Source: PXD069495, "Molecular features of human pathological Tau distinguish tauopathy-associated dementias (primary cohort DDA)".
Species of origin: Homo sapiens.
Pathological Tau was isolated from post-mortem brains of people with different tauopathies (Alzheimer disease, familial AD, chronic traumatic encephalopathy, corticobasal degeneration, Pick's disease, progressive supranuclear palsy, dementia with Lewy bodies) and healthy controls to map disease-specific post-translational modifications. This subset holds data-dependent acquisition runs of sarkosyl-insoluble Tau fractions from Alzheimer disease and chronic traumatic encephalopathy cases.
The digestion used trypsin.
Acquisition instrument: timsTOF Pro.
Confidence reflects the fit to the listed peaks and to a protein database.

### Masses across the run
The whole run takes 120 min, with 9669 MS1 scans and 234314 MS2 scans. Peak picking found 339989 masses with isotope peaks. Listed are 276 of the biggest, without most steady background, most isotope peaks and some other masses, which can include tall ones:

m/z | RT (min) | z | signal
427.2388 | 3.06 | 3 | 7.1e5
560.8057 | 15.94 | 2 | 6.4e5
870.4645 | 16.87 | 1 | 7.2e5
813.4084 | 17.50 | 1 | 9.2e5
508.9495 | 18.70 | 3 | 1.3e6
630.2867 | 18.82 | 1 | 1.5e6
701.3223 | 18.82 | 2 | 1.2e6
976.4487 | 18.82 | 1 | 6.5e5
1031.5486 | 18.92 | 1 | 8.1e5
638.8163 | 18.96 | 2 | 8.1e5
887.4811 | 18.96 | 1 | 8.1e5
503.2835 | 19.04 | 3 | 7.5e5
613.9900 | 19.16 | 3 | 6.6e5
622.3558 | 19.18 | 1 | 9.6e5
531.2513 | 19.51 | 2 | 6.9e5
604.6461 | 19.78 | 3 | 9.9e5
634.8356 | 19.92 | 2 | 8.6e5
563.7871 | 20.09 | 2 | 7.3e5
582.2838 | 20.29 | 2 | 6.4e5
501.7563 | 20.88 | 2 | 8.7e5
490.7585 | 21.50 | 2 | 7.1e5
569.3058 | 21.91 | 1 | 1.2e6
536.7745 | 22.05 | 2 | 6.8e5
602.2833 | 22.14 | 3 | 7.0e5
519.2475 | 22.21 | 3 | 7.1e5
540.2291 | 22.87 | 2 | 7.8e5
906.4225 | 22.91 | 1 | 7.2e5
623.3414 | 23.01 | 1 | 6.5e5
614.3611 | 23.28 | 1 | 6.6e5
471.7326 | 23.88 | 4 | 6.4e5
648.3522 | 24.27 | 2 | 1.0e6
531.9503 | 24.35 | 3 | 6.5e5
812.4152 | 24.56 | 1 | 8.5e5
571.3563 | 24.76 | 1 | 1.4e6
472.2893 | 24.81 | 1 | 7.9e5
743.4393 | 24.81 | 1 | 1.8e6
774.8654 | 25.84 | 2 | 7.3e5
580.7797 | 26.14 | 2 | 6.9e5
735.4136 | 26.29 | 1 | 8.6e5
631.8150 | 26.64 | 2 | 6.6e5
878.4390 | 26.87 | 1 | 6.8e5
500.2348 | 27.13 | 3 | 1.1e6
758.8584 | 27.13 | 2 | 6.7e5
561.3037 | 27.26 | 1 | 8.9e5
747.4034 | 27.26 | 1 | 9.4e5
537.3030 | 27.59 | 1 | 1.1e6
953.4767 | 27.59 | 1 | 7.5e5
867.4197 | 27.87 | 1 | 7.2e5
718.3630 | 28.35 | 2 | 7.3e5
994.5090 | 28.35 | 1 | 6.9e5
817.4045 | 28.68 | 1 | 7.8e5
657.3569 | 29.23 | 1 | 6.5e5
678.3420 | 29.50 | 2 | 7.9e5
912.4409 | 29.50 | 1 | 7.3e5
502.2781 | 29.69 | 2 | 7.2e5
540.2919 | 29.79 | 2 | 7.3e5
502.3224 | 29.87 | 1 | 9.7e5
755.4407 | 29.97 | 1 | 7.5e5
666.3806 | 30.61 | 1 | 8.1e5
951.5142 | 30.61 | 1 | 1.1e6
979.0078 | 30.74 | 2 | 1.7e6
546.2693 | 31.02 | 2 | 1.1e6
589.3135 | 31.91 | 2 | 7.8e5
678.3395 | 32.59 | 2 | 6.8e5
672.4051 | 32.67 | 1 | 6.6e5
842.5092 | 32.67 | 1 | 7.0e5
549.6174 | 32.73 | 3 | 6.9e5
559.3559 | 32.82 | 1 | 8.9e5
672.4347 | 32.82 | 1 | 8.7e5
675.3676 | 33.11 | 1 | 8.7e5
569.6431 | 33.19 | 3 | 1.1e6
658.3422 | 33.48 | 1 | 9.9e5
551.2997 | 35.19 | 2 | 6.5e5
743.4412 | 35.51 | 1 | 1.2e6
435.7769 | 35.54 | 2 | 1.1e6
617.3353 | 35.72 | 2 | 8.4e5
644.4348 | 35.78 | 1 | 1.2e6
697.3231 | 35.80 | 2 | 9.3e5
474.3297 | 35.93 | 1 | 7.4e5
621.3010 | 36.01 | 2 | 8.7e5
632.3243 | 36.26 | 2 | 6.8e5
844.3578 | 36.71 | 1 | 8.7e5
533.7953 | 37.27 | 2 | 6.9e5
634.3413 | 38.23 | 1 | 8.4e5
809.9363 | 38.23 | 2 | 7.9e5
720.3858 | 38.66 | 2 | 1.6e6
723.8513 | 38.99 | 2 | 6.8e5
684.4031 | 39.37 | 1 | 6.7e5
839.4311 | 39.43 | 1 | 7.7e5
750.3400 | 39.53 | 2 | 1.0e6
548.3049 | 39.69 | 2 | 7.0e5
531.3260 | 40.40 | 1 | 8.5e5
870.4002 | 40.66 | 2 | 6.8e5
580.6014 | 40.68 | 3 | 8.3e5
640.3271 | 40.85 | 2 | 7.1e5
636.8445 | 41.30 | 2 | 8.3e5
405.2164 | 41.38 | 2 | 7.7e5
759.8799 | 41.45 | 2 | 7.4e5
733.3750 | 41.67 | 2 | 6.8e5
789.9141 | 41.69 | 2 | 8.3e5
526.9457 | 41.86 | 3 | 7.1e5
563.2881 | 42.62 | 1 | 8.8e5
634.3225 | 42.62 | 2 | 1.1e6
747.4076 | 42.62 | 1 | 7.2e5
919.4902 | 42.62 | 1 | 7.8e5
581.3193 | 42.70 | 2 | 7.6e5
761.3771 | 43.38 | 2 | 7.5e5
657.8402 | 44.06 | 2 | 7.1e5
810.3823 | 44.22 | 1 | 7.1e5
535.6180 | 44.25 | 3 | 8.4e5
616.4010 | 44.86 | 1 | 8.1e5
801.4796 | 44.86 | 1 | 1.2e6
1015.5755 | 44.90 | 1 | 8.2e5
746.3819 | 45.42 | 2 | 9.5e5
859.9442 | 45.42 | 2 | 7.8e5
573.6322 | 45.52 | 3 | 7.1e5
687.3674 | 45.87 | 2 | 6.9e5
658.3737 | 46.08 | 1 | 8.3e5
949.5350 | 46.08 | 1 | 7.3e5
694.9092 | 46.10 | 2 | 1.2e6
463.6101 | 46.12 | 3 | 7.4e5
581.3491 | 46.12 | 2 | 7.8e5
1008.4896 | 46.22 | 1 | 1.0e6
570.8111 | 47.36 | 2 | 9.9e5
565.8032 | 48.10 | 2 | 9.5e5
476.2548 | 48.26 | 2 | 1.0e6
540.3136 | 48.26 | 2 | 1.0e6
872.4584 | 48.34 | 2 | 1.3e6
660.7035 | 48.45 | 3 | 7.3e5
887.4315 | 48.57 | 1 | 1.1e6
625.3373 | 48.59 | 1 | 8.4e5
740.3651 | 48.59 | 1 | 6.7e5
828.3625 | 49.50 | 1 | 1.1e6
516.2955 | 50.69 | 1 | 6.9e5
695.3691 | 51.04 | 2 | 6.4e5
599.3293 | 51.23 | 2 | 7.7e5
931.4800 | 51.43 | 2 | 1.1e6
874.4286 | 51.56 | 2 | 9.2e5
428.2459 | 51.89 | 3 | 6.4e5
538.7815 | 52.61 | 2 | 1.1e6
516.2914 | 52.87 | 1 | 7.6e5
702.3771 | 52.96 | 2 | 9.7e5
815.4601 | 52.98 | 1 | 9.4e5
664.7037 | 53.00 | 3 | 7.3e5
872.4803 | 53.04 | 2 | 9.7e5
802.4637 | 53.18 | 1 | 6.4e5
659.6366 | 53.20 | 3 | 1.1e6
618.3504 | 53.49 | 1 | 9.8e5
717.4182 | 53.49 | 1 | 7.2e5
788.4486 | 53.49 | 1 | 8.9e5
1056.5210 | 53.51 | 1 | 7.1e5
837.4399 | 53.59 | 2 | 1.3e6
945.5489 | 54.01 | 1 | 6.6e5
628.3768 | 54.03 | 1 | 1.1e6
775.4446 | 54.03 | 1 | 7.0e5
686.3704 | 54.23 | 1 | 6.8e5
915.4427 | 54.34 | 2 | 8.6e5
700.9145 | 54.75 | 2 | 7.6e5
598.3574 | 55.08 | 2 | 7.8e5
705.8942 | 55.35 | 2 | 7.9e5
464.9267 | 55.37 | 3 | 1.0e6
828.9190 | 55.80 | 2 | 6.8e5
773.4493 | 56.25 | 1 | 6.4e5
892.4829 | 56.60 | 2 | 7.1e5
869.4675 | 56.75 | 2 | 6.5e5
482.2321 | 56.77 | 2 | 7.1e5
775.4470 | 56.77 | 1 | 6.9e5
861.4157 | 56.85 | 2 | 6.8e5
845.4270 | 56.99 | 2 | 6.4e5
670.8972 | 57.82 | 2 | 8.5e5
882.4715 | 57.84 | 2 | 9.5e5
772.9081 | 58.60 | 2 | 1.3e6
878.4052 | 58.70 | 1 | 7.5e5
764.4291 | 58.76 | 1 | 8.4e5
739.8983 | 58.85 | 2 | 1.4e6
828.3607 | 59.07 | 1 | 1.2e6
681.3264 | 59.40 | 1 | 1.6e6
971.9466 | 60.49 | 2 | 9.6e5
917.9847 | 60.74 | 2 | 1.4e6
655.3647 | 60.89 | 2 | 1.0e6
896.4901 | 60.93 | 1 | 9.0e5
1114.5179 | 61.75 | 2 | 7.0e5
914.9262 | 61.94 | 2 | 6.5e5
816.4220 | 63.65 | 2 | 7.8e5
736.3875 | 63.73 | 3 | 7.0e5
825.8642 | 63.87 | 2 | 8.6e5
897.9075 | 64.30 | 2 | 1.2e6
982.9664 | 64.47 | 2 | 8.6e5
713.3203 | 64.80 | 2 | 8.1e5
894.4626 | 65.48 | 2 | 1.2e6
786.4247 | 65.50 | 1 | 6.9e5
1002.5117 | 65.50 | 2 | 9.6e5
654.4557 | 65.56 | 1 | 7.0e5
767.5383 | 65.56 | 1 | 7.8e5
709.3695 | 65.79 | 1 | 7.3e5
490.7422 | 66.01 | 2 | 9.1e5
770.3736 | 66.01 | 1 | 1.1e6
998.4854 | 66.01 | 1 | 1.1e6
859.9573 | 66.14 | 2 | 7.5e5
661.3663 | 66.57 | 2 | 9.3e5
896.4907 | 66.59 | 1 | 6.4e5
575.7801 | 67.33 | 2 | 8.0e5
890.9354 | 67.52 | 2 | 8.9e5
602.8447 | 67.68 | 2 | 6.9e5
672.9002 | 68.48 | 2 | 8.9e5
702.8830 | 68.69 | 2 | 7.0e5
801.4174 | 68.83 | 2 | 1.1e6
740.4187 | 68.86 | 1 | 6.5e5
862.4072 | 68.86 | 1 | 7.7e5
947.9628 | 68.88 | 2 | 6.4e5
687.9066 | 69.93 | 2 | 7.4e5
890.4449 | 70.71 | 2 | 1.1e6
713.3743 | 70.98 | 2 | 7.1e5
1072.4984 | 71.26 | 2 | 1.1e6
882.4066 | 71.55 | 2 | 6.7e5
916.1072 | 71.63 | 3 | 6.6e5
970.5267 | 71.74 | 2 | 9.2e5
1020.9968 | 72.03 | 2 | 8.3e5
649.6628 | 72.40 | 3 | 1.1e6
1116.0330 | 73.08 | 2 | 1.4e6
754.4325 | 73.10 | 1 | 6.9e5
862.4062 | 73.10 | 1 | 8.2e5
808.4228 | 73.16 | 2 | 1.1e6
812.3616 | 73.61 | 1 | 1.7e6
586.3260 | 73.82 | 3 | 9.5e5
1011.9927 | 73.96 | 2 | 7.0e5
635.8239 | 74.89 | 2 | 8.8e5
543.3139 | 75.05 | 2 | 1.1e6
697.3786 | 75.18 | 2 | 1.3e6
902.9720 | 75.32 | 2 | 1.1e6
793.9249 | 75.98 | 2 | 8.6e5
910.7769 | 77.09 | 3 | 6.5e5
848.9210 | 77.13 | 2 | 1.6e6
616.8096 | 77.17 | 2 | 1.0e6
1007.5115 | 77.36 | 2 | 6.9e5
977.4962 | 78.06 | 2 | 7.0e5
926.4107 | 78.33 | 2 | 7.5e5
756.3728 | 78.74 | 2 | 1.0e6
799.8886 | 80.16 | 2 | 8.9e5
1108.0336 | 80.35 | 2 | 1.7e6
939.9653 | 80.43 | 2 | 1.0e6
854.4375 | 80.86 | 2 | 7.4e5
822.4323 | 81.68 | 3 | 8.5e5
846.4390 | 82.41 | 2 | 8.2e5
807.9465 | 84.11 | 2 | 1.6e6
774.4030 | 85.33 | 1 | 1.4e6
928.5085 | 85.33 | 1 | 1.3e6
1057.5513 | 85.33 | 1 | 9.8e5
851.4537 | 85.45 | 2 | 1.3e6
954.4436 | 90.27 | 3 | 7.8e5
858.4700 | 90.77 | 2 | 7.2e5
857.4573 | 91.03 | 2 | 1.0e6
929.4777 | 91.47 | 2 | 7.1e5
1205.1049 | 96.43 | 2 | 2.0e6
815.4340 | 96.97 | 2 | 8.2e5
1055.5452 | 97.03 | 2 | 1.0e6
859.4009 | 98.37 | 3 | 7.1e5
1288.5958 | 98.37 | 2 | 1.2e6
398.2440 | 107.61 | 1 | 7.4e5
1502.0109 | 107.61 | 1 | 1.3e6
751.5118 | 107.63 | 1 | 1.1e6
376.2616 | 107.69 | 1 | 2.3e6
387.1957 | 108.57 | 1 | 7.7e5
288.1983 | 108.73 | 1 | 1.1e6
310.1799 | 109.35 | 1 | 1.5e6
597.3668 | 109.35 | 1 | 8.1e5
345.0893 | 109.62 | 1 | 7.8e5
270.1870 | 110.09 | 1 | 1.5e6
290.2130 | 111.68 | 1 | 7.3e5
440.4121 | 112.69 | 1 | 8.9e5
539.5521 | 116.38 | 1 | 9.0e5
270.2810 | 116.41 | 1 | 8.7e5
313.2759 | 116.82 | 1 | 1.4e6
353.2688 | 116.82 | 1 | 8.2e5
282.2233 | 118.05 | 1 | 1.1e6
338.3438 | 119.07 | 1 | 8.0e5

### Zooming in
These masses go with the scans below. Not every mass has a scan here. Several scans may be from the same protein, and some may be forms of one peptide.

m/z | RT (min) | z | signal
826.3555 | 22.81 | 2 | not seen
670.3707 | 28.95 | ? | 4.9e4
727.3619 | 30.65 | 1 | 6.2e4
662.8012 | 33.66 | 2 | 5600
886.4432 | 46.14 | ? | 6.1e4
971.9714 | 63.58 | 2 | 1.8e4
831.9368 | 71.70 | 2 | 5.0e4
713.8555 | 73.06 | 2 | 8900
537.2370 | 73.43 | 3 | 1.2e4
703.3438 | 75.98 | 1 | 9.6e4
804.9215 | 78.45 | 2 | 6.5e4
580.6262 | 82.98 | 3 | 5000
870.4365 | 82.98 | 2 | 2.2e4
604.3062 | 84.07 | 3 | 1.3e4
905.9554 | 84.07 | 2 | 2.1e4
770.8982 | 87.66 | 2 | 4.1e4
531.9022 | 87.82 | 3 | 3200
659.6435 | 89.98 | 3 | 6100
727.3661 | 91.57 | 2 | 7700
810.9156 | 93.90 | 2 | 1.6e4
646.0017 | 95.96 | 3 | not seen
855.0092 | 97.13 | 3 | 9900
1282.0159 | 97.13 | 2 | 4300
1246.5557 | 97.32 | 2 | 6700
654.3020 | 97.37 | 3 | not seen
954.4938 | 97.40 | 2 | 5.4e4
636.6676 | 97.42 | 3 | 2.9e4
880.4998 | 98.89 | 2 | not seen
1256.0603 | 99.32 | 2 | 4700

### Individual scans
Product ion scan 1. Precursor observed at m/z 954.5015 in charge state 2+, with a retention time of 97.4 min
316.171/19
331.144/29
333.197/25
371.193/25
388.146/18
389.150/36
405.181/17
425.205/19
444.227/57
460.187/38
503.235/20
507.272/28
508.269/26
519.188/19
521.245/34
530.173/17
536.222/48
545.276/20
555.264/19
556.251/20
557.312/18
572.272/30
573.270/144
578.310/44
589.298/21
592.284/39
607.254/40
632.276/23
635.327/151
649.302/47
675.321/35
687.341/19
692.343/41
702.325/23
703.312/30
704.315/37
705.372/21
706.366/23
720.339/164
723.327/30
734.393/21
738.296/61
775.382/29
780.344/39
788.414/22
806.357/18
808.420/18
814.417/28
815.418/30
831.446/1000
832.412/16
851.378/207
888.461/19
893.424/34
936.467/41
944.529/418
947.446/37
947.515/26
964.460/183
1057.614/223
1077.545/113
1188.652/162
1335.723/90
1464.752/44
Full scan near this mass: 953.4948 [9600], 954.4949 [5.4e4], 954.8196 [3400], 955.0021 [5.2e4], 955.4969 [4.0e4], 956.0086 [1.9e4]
Peak annotations:
ion	m/z
b3	316.171
int AMQ	331.144
int MQE	389.150
b4	444.227
int AMQE	460.187
y4	507.272
int EFMI	521.245
a5	545.276
b5-H2O	555.264
b5	573.270
y5	578.310
y6	635.327
a6	692.343
b6-H2O	702.325
b6-NH3	703.312
b6	720.339
y7	734.393
y8-NH3	814.417
y8-NH3 isotope	815.418
y8	831.446
b7	851.378
a8	936.467
y9	944.529
b8	964.460
y10	1057.614
b9	1077.545
y11	1188.652
y12	1335.723
y13	1464.752
Putative peptide: LAMQEFMILPVGAANFR (0.99)

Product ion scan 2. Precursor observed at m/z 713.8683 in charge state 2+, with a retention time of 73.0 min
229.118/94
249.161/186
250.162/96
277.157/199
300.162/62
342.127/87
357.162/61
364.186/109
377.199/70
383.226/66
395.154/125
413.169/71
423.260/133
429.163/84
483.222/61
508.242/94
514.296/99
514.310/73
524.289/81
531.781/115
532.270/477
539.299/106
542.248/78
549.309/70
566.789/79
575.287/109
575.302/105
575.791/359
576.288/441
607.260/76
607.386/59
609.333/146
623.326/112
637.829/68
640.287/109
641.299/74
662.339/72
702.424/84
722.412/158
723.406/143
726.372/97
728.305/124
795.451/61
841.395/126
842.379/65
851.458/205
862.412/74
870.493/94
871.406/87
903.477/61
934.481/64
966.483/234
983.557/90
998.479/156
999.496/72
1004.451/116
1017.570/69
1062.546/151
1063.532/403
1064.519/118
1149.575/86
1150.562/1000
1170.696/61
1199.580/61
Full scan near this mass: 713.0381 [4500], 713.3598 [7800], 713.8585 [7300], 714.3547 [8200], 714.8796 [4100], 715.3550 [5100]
Peak annotations:
ion	m/z
int DL	229.118
a2	249.161
b2	277.157
b3	364.186
y3	423.260
int SPDQ(+0.98)	429.163
y9 2+	532.270
y10-H2O 2+	566.789
y10 2+	575.791
y10 2+ isotope	576.288
y5	609.333
y11-H2O 2+	623.326
y6	722.412
y7	851.458
b8-H2O	871.406
y8	966.483
b9	1004.451
y9	1063.532
y10	1150.562
Putative peptide: YISPDQ(+0.98)LADLYK (0.99)

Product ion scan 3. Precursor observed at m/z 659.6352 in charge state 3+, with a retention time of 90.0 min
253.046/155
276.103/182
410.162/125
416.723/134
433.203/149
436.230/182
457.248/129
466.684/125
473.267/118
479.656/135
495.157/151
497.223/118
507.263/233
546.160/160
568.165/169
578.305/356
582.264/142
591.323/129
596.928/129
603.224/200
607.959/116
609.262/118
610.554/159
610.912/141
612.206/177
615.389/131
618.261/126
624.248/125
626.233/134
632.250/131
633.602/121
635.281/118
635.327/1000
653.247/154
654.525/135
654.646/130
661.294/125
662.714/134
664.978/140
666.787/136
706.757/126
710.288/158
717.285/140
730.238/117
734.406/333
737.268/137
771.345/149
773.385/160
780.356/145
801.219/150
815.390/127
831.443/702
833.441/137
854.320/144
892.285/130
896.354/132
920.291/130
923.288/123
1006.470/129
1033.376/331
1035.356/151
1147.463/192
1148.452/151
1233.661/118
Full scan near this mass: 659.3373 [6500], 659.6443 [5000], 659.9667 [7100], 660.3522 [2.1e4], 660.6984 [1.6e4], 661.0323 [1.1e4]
Compared with scan 1, this peptide measures about 68.90 Da heavier. Shared peaks include scan 1's y4, y5, y6, y7 and y8. Shifted by that mass: scan 1's b7 to 920.291, b8 to 1033.376.
Peak annotations:
ion	m/z
y3	436.230
y4	507.263
y5	578.305
y6	635.327
y7	734.406
y8	831.443
a7	892.285
b7	920.291
b8	1033.376
Putative peptide: LAMQEFM(+15.99)ILPVGAANFR and an iron(III) ion in place of three protons (+52.911 Da), position not fixed by the fragments (0.55) / LAM(+15.99)QEFMILPVGAANFR with an iron(III) ion in place of three protons (+52.911 Da); the site is not settled (0.30)

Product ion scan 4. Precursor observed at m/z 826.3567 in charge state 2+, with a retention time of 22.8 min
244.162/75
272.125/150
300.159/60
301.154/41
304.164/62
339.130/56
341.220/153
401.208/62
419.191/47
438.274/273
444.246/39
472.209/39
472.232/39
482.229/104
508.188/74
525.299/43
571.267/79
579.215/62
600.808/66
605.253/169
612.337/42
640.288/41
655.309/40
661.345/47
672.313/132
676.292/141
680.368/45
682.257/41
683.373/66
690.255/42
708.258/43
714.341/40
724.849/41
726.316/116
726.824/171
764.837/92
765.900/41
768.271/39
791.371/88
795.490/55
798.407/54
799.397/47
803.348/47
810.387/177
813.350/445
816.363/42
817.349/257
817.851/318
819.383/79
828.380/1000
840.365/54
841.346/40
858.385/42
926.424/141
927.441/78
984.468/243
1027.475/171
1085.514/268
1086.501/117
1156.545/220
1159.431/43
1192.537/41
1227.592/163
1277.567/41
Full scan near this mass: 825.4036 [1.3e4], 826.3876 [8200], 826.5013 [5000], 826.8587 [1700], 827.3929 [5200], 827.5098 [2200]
Peak annotations:
ion	m/z
y2	304.164
y3	419.191
y5	605.253
y6	676.292
b6-H2O	708.258
y12 2+	726.316
y12 2+ isotope	726.824
y7	813.350
p-H2O 2+	817.349
p-NH3 2+	817.851
y8	926.424
y9	1027.475
y11	1277.567
Putative peptide: EAC(+71.04)SYTIHAEGDER (0.99)

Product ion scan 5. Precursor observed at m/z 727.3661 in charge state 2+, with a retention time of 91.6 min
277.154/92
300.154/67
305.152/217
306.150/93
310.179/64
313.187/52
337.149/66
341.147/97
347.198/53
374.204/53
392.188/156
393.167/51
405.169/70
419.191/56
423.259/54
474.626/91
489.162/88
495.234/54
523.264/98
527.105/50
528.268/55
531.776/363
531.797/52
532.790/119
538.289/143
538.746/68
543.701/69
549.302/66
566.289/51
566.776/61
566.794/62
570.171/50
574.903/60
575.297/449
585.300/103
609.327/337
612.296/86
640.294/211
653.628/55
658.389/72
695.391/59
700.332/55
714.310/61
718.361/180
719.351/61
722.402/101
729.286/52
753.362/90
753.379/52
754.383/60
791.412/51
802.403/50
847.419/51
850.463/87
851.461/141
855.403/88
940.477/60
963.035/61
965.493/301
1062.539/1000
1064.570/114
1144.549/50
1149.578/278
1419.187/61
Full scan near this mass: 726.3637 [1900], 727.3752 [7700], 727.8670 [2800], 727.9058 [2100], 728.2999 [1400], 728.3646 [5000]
Compared with scan 2, this peptide measures about 27.00 Da heavier. Shared peaks include that scan's y3, y5 and y6.
Peak annotations:
ion	m/z
a2	277.154
int LAD	300.154
b2	305.152
y2	310.179
int QLA	313.187
int PDQ	341.147
b3	392.188
y3	423.259
y9-NH3 2+	523.264
y9 2+	531.776
y4	538.289
y10-H2O 2+	566.289
y10-NH3 2+	566.776
y10-H2O 2+ isotope	566.794
y10 2+	575.297
y5	609.327
int PDQLAD	640.294
b6-H2O	714.310
p-H2O 2+	718.361
y6	722.402
y7	850.463
y8	965.493
y9	1062.539
b10	1144.549
y10	1149.578
Putative peptide: (+27.99)-YISPDQLADLYK (0.80)

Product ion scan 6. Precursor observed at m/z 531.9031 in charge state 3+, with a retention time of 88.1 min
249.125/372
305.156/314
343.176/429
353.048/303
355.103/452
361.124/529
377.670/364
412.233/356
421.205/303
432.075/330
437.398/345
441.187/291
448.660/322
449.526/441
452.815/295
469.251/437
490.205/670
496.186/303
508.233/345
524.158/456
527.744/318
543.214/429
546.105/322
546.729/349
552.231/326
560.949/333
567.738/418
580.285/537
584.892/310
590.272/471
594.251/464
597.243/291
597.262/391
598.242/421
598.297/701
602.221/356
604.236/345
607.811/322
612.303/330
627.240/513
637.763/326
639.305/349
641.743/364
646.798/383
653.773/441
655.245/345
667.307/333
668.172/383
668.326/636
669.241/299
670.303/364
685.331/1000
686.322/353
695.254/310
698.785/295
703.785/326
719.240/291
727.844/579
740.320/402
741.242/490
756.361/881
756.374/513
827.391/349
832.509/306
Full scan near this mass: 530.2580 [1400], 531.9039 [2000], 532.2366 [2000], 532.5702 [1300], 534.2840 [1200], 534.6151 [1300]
Peak annotations:
ion	m/z
y2-NH3	305.156
y3	469.251
y4-H2O	580.285
y4	598.297
y10-H2O 2+	604.236
y11 2+	641.743
y5-H2O	667.307
y5	685.331
y6	756.361
y7	827.391
Putative peptide: VVIGMDVAASEFFR + an iron(III) ion in place of three protons (+52.911 Da) (site open) (0.40)

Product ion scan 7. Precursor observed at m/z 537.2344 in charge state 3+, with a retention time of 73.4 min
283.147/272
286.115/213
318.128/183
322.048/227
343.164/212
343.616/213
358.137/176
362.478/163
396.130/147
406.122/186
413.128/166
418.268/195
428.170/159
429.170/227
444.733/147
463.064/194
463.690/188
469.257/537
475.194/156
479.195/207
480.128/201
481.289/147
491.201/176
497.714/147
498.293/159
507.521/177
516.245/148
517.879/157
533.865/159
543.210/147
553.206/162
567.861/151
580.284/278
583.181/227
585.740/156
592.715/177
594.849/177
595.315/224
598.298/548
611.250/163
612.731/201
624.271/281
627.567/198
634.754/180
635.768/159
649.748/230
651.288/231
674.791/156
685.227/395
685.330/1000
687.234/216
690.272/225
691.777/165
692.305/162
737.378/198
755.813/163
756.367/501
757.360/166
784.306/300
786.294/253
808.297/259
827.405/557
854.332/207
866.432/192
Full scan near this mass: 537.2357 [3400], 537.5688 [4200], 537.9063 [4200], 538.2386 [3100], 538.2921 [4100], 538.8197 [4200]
Peak annotations:
ion	m/z
y3	469.257
y4-H2O	580.284
y4	598.298
y5	685.330
y13 2+	755.813
y6	756.367
y7	827.405
b8	854.332
Putative peptide: VVIGM(+15.99)DVAASEFFR plus an iron(III) ion in place of three protons (+52.911 Da), site not determined (0.90)

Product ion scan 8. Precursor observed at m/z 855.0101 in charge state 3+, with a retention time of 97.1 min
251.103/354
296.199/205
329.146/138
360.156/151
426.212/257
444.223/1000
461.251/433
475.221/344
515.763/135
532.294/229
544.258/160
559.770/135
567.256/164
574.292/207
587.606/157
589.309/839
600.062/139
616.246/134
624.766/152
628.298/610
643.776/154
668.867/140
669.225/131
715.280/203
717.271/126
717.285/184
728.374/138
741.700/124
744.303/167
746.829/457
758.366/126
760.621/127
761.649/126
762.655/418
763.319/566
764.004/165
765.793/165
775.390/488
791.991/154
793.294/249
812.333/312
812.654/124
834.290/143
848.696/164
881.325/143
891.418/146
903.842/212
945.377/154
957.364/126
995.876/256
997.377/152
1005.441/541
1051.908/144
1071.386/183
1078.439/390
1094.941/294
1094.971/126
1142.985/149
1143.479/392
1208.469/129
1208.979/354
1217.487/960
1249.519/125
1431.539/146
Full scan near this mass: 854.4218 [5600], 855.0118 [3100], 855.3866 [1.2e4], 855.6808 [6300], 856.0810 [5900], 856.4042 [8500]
Peak annotations:
ion	m/z
a2	251.103
int PVV	296.199
int DPF	360.156
y3-NH3	444.223
y3	461.251
b4	475.221
y4	532.294
y9 2+	567.256
b5	574.292
y5	589.309
y10-NH3 2+	616.246
y10 2+	624.766
y12 2+	746.829
y6-NH3	758.366
y6	775.390
y8	1005.441
b9	1071.386
y19 2+	1142.985
y19 2+ isotope	1143.479
Putative peptide: DYPVVSIEDPFDQDDWGAWQK plus an iron(III) ion in place of three protons (+52.911 Da), site not determined (0.90)

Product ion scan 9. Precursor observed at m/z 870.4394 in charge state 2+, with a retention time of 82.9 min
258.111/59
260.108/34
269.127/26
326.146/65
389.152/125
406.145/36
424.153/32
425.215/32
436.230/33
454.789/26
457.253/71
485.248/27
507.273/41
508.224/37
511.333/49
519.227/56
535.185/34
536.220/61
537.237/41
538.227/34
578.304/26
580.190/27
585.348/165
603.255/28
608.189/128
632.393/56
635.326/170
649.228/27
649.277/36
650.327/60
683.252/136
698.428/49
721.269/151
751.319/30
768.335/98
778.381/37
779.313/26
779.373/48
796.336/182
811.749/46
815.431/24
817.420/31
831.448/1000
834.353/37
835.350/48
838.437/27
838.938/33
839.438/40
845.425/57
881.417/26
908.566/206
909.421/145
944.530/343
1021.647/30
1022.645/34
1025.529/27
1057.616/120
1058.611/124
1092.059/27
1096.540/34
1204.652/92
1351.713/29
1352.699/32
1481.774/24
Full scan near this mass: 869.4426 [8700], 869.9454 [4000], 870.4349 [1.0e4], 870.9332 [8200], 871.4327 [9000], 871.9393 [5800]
Against scan 1, this peptide measures about 168.12 Da lighter. Shared peaks include scan 1's y4, y5, y6, y8, y9 and y10. Moved by the same mass: that scan's b7 to 683.252 (b5 here), b8 to 796.336 (b6 here), b9 to 909.421 (b7 here).
Peak annotations:
ion	m/z
int QE	258.111
b2	260.108
b3	389.152
int EFM(+15.99)-H2O	406.145
int EFM(+15.99)	424.153
y3	436.230
y4	507.273
a4	508.224
b4	536.220
int EFM(+15.99)I	537.237
y5	578.304
y6	635.326
b5	683.252
b6-NH3	779.313
b6	796.336
y8	831.448
p-CH4SO 2+	838.437
p-CH4SO 2+ isotope	838.938
p-CH4SO 2+ 2nd isotope	839.438
b7-CH4SO	845.425
b7	909.421
y9	944.530
y10	1057.616
y10 isotope	1058.611
y11	1204.652
y12	1351.713
Putative peptide: MQEFM(+15.99)ILPVGAANFR (0.99)

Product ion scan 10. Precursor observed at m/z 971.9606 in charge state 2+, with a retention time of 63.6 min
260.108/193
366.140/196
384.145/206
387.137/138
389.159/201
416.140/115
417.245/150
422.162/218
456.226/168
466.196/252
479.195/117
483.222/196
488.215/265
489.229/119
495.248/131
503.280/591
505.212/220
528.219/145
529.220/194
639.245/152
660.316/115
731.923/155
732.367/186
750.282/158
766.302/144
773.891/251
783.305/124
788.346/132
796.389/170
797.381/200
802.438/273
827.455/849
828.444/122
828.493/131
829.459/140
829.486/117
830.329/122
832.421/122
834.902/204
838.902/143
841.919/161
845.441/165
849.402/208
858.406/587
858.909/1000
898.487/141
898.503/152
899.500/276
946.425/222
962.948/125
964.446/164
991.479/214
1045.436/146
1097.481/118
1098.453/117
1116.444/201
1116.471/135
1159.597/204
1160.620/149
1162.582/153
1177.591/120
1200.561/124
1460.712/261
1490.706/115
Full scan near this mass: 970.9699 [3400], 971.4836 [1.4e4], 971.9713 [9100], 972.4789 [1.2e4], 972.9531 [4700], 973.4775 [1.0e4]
Peak annotations:
ion	m/z
b4-H2O	366.140
b4	384.145
b5-NH3	466.196
b5	483.222
y4	503.280
b8-H2O	766.302
y7	827.455
y8	898.503
p-H2O 2+	962.948
b11	1045.436
b12-H2O	1098.453
b12	1116.471
y11	1159.597
y14	1460.712
Putative peptide: DAT(-18.01)NVGDEGGFAPNILENK (0.25) / D(-18.01)ATNVGDEGGFAPNILENK (0.15)

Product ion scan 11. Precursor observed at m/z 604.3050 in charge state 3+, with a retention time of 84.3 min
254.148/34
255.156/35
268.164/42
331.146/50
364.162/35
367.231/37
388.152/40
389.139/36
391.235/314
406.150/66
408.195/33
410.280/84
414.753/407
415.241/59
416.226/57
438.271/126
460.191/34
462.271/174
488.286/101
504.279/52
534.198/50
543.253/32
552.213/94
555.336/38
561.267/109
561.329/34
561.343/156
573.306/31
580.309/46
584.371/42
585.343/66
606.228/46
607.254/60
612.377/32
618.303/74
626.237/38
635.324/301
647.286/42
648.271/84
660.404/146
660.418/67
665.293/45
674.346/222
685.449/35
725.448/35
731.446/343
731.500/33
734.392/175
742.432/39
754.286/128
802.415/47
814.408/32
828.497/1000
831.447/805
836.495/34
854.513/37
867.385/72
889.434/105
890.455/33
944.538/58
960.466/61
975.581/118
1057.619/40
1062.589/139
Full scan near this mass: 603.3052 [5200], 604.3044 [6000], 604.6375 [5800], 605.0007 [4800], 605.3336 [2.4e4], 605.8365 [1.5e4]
Against scan 9, this peptide measures about 71.03 Da heavier. Recurring here: that scan's y6, y8, y9 and y10. Moved by the same mass: scan 9's b2 to 331.146 (b3 here), b3 to 460.191 (b4 here), b4 to 607.254 (b5 here), b5 to 754.286 (b6 here), b6 to 867.385 (b7 here).
Peak annotations:
ion	m/z
int PVG	254.148
b3	331.146
int FM(+15.99)I	408.195
y8 2+	416.226
b4	460.191
int QEFM(+15.99)	552.213
y5-NH3	561.267
b5	607.254
y6-NH3	618.303
y6	635.324
y7	734.392
b6	754.286
y8-NH3	814.408
y8	831.447
b7	867.385
y9	944.538
y10	1057.619
Putative peptide: AMQEFM(+15.99)ILPVGAANFR (0.99)

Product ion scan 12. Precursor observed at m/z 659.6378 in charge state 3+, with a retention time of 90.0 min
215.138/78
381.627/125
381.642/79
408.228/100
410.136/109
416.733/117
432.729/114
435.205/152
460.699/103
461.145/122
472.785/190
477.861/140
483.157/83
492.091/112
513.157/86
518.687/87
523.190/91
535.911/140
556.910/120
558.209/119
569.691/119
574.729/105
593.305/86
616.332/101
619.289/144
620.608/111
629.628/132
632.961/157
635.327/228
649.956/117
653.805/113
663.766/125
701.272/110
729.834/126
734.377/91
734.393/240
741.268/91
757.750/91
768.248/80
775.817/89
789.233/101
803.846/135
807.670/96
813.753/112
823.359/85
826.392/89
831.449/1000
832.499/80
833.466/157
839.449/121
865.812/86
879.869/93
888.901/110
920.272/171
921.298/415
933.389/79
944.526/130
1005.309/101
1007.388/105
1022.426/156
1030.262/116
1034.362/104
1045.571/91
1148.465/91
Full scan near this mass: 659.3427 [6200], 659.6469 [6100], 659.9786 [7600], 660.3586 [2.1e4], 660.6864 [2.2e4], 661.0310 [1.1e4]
Peak annotations:
ion	m/z
y6	635.327
y7	734.393
b6	789.233
y14 2+	823.359
y8	831.449
b7	920.272
y9	944.526
Putative peptide: LAM(+15.99)QEFMILPVGAANFR with an iron(III) ion in place of three protons (+52.911 Da); the site is not settled (0.30) / LAMQEFM(+15.99)ILPVGAANFR with an iron(III) ion in place of three protons (+52.911 Da); the site is not settled (0.10)

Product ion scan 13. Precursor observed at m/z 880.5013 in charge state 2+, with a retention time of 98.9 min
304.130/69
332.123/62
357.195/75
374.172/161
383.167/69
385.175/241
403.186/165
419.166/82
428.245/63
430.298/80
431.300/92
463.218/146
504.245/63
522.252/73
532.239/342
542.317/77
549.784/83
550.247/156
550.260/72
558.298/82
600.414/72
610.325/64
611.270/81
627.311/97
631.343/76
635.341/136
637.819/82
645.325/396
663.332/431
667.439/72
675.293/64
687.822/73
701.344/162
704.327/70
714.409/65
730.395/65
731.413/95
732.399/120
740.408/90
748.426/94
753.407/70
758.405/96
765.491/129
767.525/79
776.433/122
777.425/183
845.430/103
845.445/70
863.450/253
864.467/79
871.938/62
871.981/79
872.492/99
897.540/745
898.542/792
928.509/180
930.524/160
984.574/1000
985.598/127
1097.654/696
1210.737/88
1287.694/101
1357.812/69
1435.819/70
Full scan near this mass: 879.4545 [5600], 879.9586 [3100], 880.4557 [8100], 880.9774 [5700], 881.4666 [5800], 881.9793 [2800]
Peak annotations:
ion	m/z
b4-H2O	385.175
b4	403.186
y4	430.298
int LDSF	463.218
a5	522.252
b5-H2O	532.239
b5	550.247
y6	600.414
a6	635.341
b6-H2O	645.325
b6	663.332
y14-NH3 2+	714.409
a7	748.426
b7-H2O	758.405
b7	776.433
b8-H2O	845.445
b8	863.450
p-NH3 2+	871.981
y9	897.540
y9 isotope	898.542
y10	984.574
y11	1097.654
y12	1210.737
y13	1357.812
Putative peptide: SLDSFLLSPEAAVGLLK (0.90)

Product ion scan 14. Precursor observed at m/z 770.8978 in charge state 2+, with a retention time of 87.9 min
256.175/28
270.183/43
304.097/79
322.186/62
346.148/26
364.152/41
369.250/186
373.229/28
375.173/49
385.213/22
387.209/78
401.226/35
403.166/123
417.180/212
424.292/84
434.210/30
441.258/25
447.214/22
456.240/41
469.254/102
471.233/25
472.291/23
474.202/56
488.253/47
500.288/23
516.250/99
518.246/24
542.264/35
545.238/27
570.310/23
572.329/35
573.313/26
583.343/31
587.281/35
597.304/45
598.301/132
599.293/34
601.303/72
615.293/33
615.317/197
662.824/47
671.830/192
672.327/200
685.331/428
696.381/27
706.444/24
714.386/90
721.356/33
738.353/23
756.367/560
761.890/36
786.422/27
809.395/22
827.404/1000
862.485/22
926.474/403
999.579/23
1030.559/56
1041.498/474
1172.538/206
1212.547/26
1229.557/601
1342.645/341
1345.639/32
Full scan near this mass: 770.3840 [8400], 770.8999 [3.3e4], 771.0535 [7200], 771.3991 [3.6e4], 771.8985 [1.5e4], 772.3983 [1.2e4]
Compared with scan 7, the neutral mass is about 68.90 Da lighter. The peaks in common include that scan's y3, y4, y5, y6 and y7. Shifted by that mass, divided by the ion's charge: that scan's y13 2+ to 721.356.
Peak annotations:
ion	m/z
int VIG	270.183
int GMD	304.097
y2	322.186
int SEF	364.152
b4	369.250
int GMDV	403.166
int IGMD	417.180
y3	469.254
b5	500.288
b6-H2O	597.304
y4	598.301
b6	615.317
y12-H2O 2+	662.824
y12 2+	671.830
y12 2+ isotope	672.327
y5	685.331
b7-H2O	696.381
b7	714.386
y13 2+	721.356
y6-H2O	738.353
y6	756.367
p-H2O 2+	761.890
y7-H2O	809.395
y7	827.404
y8	926.474
y9	1041.498
y10	1172.538
y11-NH3	1212.547
y11	1229.557
y12	1342.645
Putative peptide: VVIGMDVAASEFFR (0.99)

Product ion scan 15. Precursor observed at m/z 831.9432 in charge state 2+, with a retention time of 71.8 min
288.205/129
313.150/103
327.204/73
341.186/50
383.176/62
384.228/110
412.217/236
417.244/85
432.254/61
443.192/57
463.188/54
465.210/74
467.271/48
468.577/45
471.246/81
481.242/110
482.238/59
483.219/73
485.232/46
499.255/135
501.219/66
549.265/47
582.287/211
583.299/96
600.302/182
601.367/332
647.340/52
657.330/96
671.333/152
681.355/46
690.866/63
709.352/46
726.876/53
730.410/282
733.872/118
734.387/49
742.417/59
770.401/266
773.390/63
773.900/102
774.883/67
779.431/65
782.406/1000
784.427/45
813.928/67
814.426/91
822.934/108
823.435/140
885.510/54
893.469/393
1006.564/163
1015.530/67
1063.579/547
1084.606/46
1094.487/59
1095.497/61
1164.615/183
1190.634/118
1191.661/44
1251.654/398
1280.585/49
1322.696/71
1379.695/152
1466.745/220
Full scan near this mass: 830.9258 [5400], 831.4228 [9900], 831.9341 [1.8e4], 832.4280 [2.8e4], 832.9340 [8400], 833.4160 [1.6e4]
Peak annotations:
ion	m/z
y2	288.205
int PSGA	313.150
b4	341.186
b5	412.217
y3	417.244
b6-H2O	481.242
b6	499.255
b7-H2O	582.287
b7	600.302
y5	601.367
b8	657.330
y13-H2O 2+	681.355
y6	730.410
y14 2+	733.872
b9	770.401
y15-H2O 2+	773.390
y15-NH3 2+	773.900
y15 2+	782.406
p-H2O 2+	822.934
p-NH3 2+	823.435
y7	893.469
y8	1006.564
y9	1063.579
y10	1164.615
y11	1251.654
y12	1322.696
y13	1379.695
y14	1466.745
Putative peptide: VPSGASTGIYEALELR (0.99)

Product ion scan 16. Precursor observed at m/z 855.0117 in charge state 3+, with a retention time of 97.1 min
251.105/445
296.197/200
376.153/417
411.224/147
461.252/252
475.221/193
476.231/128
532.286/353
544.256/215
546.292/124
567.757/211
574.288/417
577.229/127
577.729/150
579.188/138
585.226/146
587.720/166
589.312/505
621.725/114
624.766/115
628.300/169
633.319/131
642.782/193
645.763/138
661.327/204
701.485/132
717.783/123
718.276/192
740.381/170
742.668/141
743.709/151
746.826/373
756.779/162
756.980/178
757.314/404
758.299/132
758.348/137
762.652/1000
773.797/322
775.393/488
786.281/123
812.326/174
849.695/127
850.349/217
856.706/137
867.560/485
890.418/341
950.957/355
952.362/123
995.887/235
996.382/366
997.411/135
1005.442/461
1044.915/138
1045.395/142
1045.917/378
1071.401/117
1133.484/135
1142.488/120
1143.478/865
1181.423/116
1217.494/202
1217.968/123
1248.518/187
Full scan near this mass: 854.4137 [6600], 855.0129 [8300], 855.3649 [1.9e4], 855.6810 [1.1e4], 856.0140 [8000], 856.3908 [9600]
Same precursor as scan 8 and at about the same time. Shared peaks include that scan's b9, y3, y4, y5, y6, y8, y10 2+ and y12 2+.
Peak annotations:
ion	m/z
a2	251.105
int PVV	296.197
b3	376.153
y3	461.252
b4	475.221
y4	532.286
a5	546.292
b5	574.288
y5	589.312
y10 2+	624.766
b6	661.327
y12 2+	746.826
y6-NH3	758.348
y6	775.393
y7	890.418
y8	1005.442
y17 2+	1044.915
b9	1071.401
y9	1133.484
y10	1248.518
Putative peptide: DYPVVSIEDPFDQDDWGAWQK, carrying an iron(III) ion in place of three protons (+52.911 Da) at an undetermined site (0.90)

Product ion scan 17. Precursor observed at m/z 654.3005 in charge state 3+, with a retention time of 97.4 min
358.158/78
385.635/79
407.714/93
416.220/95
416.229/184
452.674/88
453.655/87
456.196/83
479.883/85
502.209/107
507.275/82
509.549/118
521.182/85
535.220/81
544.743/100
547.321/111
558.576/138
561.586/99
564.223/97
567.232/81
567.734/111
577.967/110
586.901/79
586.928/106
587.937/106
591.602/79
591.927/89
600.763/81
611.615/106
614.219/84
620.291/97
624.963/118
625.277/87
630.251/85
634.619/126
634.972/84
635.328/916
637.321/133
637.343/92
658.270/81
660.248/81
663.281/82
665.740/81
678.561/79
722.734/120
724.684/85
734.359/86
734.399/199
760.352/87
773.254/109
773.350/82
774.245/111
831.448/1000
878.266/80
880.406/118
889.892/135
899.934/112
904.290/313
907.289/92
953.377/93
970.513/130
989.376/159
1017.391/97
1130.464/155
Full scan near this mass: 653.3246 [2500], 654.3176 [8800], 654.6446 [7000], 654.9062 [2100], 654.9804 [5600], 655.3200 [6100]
Peak annotations:
ion	m/z
y8-NH3 2+	407.714
y8 2+	416.229
y4	507.275
y6	635.328
y7	734.399
b6	773.254
y8	831.448
b7	904.290
b8	1017.391
b9	1130.464
Putative peptide: LAMQEFMILPVGAANFR with an iron(III) ion in place of three protons (+52.911 Da); the site is not settled (0.40)

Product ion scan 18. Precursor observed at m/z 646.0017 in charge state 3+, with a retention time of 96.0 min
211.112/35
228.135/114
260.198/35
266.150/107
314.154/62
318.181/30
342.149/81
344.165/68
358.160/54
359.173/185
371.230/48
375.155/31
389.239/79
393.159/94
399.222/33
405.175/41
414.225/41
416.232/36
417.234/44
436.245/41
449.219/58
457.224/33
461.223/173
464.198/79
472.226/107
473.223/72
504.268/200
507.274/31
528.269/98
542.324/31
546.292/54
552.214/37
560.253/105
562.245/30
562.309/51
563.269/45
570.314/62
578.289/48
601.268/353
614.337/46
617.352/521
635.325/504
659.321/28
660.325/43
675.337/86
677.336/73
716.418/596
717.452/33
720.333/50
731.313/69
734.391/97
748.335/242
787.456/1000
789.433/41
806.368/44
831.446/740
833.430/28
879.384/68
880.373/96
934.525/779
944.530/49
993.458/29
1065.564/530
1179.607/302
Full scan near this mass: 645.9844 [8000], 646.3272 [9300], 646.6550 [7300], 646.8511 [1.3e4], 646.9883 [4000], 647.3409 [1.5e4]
Compared with scan 1, this peptide measures about 27.99 Da heavier. Recurring here: scan 1's y4, y6, y7, y8 and y9. Moved by the same mass: scan 1's b3 to 344.165, b4 to 472.226, b5 to 601.268, b6 to 748.335, b7 to 879.384.
Peak annotations:
ion	m/z
int VGA	228.135
b3	344.165
int QEF	405.175
y8 2+	416.232
b4	472.226
y4	507.274
b5	601.268
y6	635.325
b6-NH3	731.313
y7	734.391
b6	748.335
y8	831.446
b7	879.384
y9	944.530
Putative peptide: (+27.99)-LAMQEFMILPVGAANFR (0.90)

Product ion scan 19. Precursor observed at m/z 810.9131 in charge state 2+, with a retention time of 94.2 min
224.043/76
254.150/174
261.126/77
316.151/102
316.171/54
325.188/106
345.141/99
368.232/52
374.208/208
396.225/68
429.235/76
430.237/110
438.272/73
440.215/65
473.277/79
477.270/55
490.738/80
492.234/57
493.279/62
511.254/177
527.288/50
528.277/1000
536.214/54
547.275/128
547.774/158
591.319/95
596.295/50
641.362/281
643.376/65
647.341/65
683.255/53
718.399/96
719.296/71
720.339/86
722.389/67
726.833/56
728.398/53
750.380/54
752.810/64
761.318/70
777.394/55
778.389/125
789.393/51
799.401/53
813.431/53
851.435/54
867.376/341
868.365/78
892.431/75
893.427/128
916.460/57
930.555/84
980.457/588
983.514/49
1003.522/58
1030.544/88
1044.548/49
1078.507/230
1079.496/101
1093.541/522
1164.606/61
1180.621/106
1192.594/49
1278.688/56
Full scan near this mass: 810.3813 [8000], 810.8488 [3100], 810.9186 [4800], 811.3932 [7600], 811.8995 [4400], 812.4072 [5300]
Peak annotations:
ion	m/z
int PVG	254.150
int M(+15.99)I	261.126
b3	316.171
int PVGA	325.188
int M(+15.99)IL	374.208
int PVGAA	396.225
y6-NH3	511.254
y6	528.277
int MQEF	536.214
y7	641.362
b6	720.339
b7	867.376
b8-CH4SO	916.460
b8	980.457
b9	1093.541
Putative peptide: LAMQEFM(+15.99)ILPVGAAN (0.85)

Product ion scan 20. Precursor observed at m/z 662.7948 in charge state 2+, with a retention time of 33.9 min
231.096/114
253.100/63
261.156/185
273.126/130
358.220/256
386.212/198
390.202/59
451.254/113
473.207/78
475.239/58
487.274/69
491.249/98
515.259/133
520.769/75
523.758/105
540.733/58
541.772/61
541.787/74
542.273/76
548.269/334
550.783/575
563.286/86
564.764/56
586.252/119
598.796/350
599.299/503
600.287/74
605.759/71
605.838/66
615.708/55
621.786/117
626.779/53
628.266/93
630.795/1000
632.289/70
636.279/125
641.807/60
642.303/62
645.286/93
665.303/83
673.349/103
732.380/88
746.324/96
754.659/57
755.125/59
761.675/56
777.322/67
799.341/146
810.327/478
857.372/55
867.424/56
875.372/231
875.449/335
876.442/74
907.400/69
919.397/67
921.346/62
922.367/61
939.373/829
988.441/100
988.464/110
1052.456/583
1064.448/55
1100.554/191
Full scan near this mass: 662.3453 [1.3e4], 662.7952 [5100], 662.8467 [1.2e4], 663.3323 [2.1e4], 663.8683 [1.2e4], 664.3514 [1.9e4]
Peak annotations:
ion	m/z
y2	261.156
b2	273.126
a3	358.220
b3	386.212
y3	390.202
y4	491.249
b4	515.259
y5	548.269
p-CH4SO 2+	630.795
y6-H2O	645.286
b6	777.322
y7	810.327
y8-CH4SO	875.372
y8-H2O	921.346
y8	939.373
y9-CH4SO	988.464
y9	1052.456
b9	1064.448
Putative peptide: (+27.99)-LMIEM(+15.99)DGTENK (0.85)

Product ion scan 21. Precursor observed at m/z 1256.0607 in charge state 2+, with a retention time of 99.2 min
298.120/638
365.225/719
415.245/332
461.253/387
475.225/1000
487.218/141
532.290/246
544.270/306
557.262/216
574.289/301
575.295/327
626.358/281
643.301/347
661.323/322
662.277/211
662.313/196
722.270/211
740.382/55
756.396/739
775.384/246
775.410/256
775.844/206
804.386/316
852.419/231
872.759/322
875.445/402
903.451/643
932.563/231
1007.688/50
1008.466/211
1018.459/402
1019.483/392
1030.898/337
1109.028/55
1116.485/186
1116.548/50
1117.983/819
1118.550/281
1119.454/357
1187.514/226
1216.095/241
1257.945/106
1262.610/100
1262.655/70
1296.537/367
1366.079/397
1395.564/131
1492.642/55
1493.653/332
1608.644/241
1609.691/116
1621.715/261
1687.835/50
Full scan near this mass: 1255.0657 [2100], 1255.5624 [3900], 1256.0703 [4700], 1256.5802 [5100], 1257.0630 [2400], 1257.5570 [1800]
Peak annotations:
ion	m/z
y3	461.253
b4	475.225
y4	532.290
b5	574.289
b5 isotope	575.295
b6-H2O	643.301
b6	661.323
b7-H2O	756.396
y6	775.384
b8	903.451
b9	1018.459
y9-NH3	1116.485
b11	1262.610
y12	1492.642
y12 isotope	1493.653
Putative peptide: DYPVVSIEDPFDQDDWGAWQK picked at isotope +1 (0.65) / DYPVVSIEDPFDQ(+0.98)DDWGAWQK (0.20)

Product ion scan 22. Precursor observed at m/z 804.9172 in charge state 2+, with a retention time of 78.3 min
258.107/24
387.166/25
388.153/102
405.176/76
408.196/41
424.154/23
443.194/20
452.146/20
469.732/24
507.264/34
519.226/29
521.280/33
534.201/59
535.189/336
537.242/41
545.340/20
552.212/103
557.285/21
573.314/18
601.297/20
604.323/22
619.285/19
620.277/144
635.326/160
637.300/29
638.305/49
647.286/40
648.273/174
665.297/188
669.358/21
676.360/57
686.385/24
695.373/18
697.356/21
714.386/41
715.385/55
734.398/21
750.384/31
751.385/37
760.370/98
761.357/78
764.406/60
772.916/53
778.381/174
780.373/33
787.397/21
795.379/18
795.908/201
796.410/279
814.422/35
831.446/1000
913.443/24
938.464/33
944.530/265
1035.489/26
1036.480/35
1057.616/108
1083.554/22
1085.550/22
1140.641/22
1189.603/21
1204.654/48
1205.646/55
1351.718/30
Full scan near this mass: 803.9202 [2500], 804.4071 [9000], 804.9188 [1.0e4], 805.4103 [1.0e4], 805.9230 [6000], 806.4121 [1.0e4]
Compared with scan 9, the neutral mass is about 131.04 Da lighter. Recurring here: scan 9's y4, y6, y8, y9, y10, y11 and y12. Shifted by that mass: scan 9's b3 to 258.107 (b2 here), b4 to 405.176 (b3 here), b5 to 552.212 (b4 here), b6 to 665.297 (b5 here), b7 to 778.381 (b6 here).
Peak annotations:
ion	m/z
b2	258.107
b3-H2O	387.166
b3-NH3	388.153
b3	405.176
int FM(+15.99)I	408.196
int EFM(+15.99)	424.154
y4	507.264
int FM(+15.99)IL	521.280
b4-H2O	534.201
b4-NH3	535.189
b4	552.212
b5-CH4SO	601.297
y6	635.326
a5	637.300
b5-H2O	647.286
b5-NH3	648.273
b5	665.297
y12 2+	676.360
b6-CH4SO	714.386
y7	734.398
a6	750.384
b6-H2O	760.370
b6-NH3	761.357
p-CH4SO 2+	772.916
b6	778.381
p-H2O 2+	795.908
p-H2O 2+ isotope	796.410
y8-NH3	814.422
y8	831.446
y9	944.530
y10	1057.616
y11	1204.654
y12	1351.718
Putative peptide: QEFM(+15.99)ILPVGAANFR (0.99)

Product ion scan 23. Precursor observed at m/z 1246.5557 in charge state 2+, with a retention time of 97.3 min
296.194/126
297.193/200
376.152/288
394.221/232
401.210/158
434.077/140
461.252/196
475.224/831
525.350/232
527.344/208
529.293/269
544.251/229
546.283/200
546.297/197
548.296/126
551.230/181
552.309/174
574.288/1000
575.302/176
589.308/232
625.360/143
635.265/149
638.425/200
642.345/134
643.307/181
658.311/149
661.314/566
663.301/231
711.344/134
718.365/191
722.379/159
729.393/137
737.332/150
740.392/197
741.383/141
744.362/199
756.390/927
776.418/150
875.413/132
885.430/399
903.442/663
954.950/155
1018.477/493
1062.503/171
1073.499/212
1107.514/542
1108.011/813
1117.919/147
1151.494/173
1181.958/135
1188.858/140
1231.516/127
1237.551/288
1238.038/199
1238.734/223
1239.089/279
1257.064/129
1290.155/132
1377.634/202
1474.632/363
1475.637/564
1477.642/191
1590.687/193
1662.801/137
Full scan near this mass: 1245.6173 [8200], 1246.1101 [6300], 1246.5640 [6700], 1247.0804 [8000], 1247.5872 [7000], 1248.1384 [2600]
Peak annotations:
ion	m/z
b3	376.152
y3	461.252
b4	475.224
a5	546.297
b5	574.288
y5	589.308
int PVVSIE	625.360
b6-H2O	643.307
b6	661.314
b7-H2O	756.390
b8-H2O	885.430
b8	903.442
b9	1018.477
y19 2+	1107.514
y19 2+ isotope	1108.011
p-H2O 2+	1237.551
p-NH3 2+	1238.038
b12	1377.634
y12	1474.632
y12 isotope	1475.637
Putative peptide: DYPVVSIEDPFDQD(-18.01)DWGAWQK (0.30) / DYPVVSIEDPFDQDD(-18.01)WGAWQK (0.30) / DYPVVSIEDPFD(-18.01)QDDWGAWQK (0.25)

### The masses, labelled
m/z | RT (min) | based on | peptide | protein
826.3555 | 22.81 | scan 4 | EAC(+71.04)SYTIHAEGDER | ACSF3
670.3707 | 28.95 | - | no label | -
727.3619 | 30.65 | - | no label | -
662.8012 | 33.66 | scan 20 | (+27.99)-LMIEM(+15.99)DGTENK | ENO1
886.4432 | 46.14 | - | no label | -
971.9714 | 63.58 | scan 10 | DAT(-18.01)NVGDEGGFAPNILENK (only a guess) | ENO1, if the peptide is right
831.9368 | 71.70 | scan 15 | VPSGASTGIYEALELR | ENO1 (or a close relative)
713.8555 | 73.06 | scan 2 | YISPDQ(+0.98)LADLYK | ENO1
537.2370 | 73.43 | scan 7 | VVIGM(+15.99)DVAASEFFR with an iron(III) ion in place of three protons (+52.911 Da) (unlocalised) | ENO1
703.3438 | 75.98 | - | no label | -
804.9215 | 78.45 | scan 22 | QEFM(+15.99)ILPVGAANFR | ENO1
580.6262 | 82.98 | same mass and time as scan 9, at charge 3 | MQEFM(+15.99)ILPVGAANFR | ENO1
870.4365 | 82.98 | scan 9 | MQEFM(+15.99)ILPVGAANFR | ENO1
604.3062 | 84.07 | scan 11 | AMQEFM(+15.99)ILPVGAANFR | ENO1
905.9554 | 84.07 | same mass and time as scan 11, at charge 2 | AMQEFM(+15.99)ILPVGAANFR | ENO1
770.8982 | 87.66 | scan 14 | VVIGMDVAASEFFR | ENO1
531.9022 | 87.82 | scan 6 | VVIGMDVAASEFFR with an iron(III) ion in place of three protons (+52.911 Da); the site is not settled (only a guess) | ENO1, if the peptide is right
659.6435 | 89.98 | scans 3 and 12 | LAMQEFM(+15.99)ILPVGAANFR plus an iron(III) ion in place of three protons (+52.911 Da), site not determined (site uncertain) | ENO1
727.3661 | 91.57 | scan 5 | (+27.99)-YISPDQLADLYK (uncertain) | ENO1, if the peptide is right
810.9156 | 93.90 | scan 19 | LAMQEFM(+15.99)ILPVGAAN | ENO1
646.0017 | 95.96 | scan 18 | (+27.99)-LAMQEFMILPVGAANFR | ENO1
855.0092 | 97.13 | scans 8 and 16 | DYPVVSIEDPFDQDDWGAWQK and an iron(III) ion in place of three protons (+52.911 Da), position not fixed by the fragments | ENO1
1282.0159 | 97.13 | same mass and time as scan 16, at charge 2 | DYPVVSIEDPFDQDDWGAWQK with an iron(III) ion in place of three protons (+52.911 Da); the site is not settled | ENO1
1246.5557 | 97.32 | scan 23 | DYPVVSIEDPFDQD(-18.01)DWGAWQK (site uncertain) | ENO1
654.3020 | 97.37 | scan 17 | LAMQEFMILPVGAANFR, carrying an iron(III) ion in place of three protons (+52.911 Da) at an undetermined site (only a guess) | ENO1, if the peptide is right
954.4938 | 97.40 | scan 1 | LAMQEFMILPVGAANFR | ENO1
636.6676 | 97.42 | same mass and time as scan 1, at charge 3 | LAMQEFMILPVGAANFR | ENO1
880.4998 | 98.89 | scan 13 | SLDSFLLSPEAAVGLLK | TNPO3
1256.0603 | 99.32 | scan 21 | DYPVVSIEDPFDQDDWGAWQK picked at isotope +1 (uncertain) | ENO1

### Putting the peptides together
- Scans 1, 2, 3, 7, 8, 9, 11, 14, 15, 16, 18, 19, 20, 21, 22 and 23: 10 peptides of Alpha-enolase (ENO1, P06733). These scans cover residues 35-50, 93-103, 163-179, 240-253, 270-281 and 286-306 of its 434 residues. 1 of the peptides could also come from a close relative. Scans 5, 6, 10, 12 and 17 may belong here too.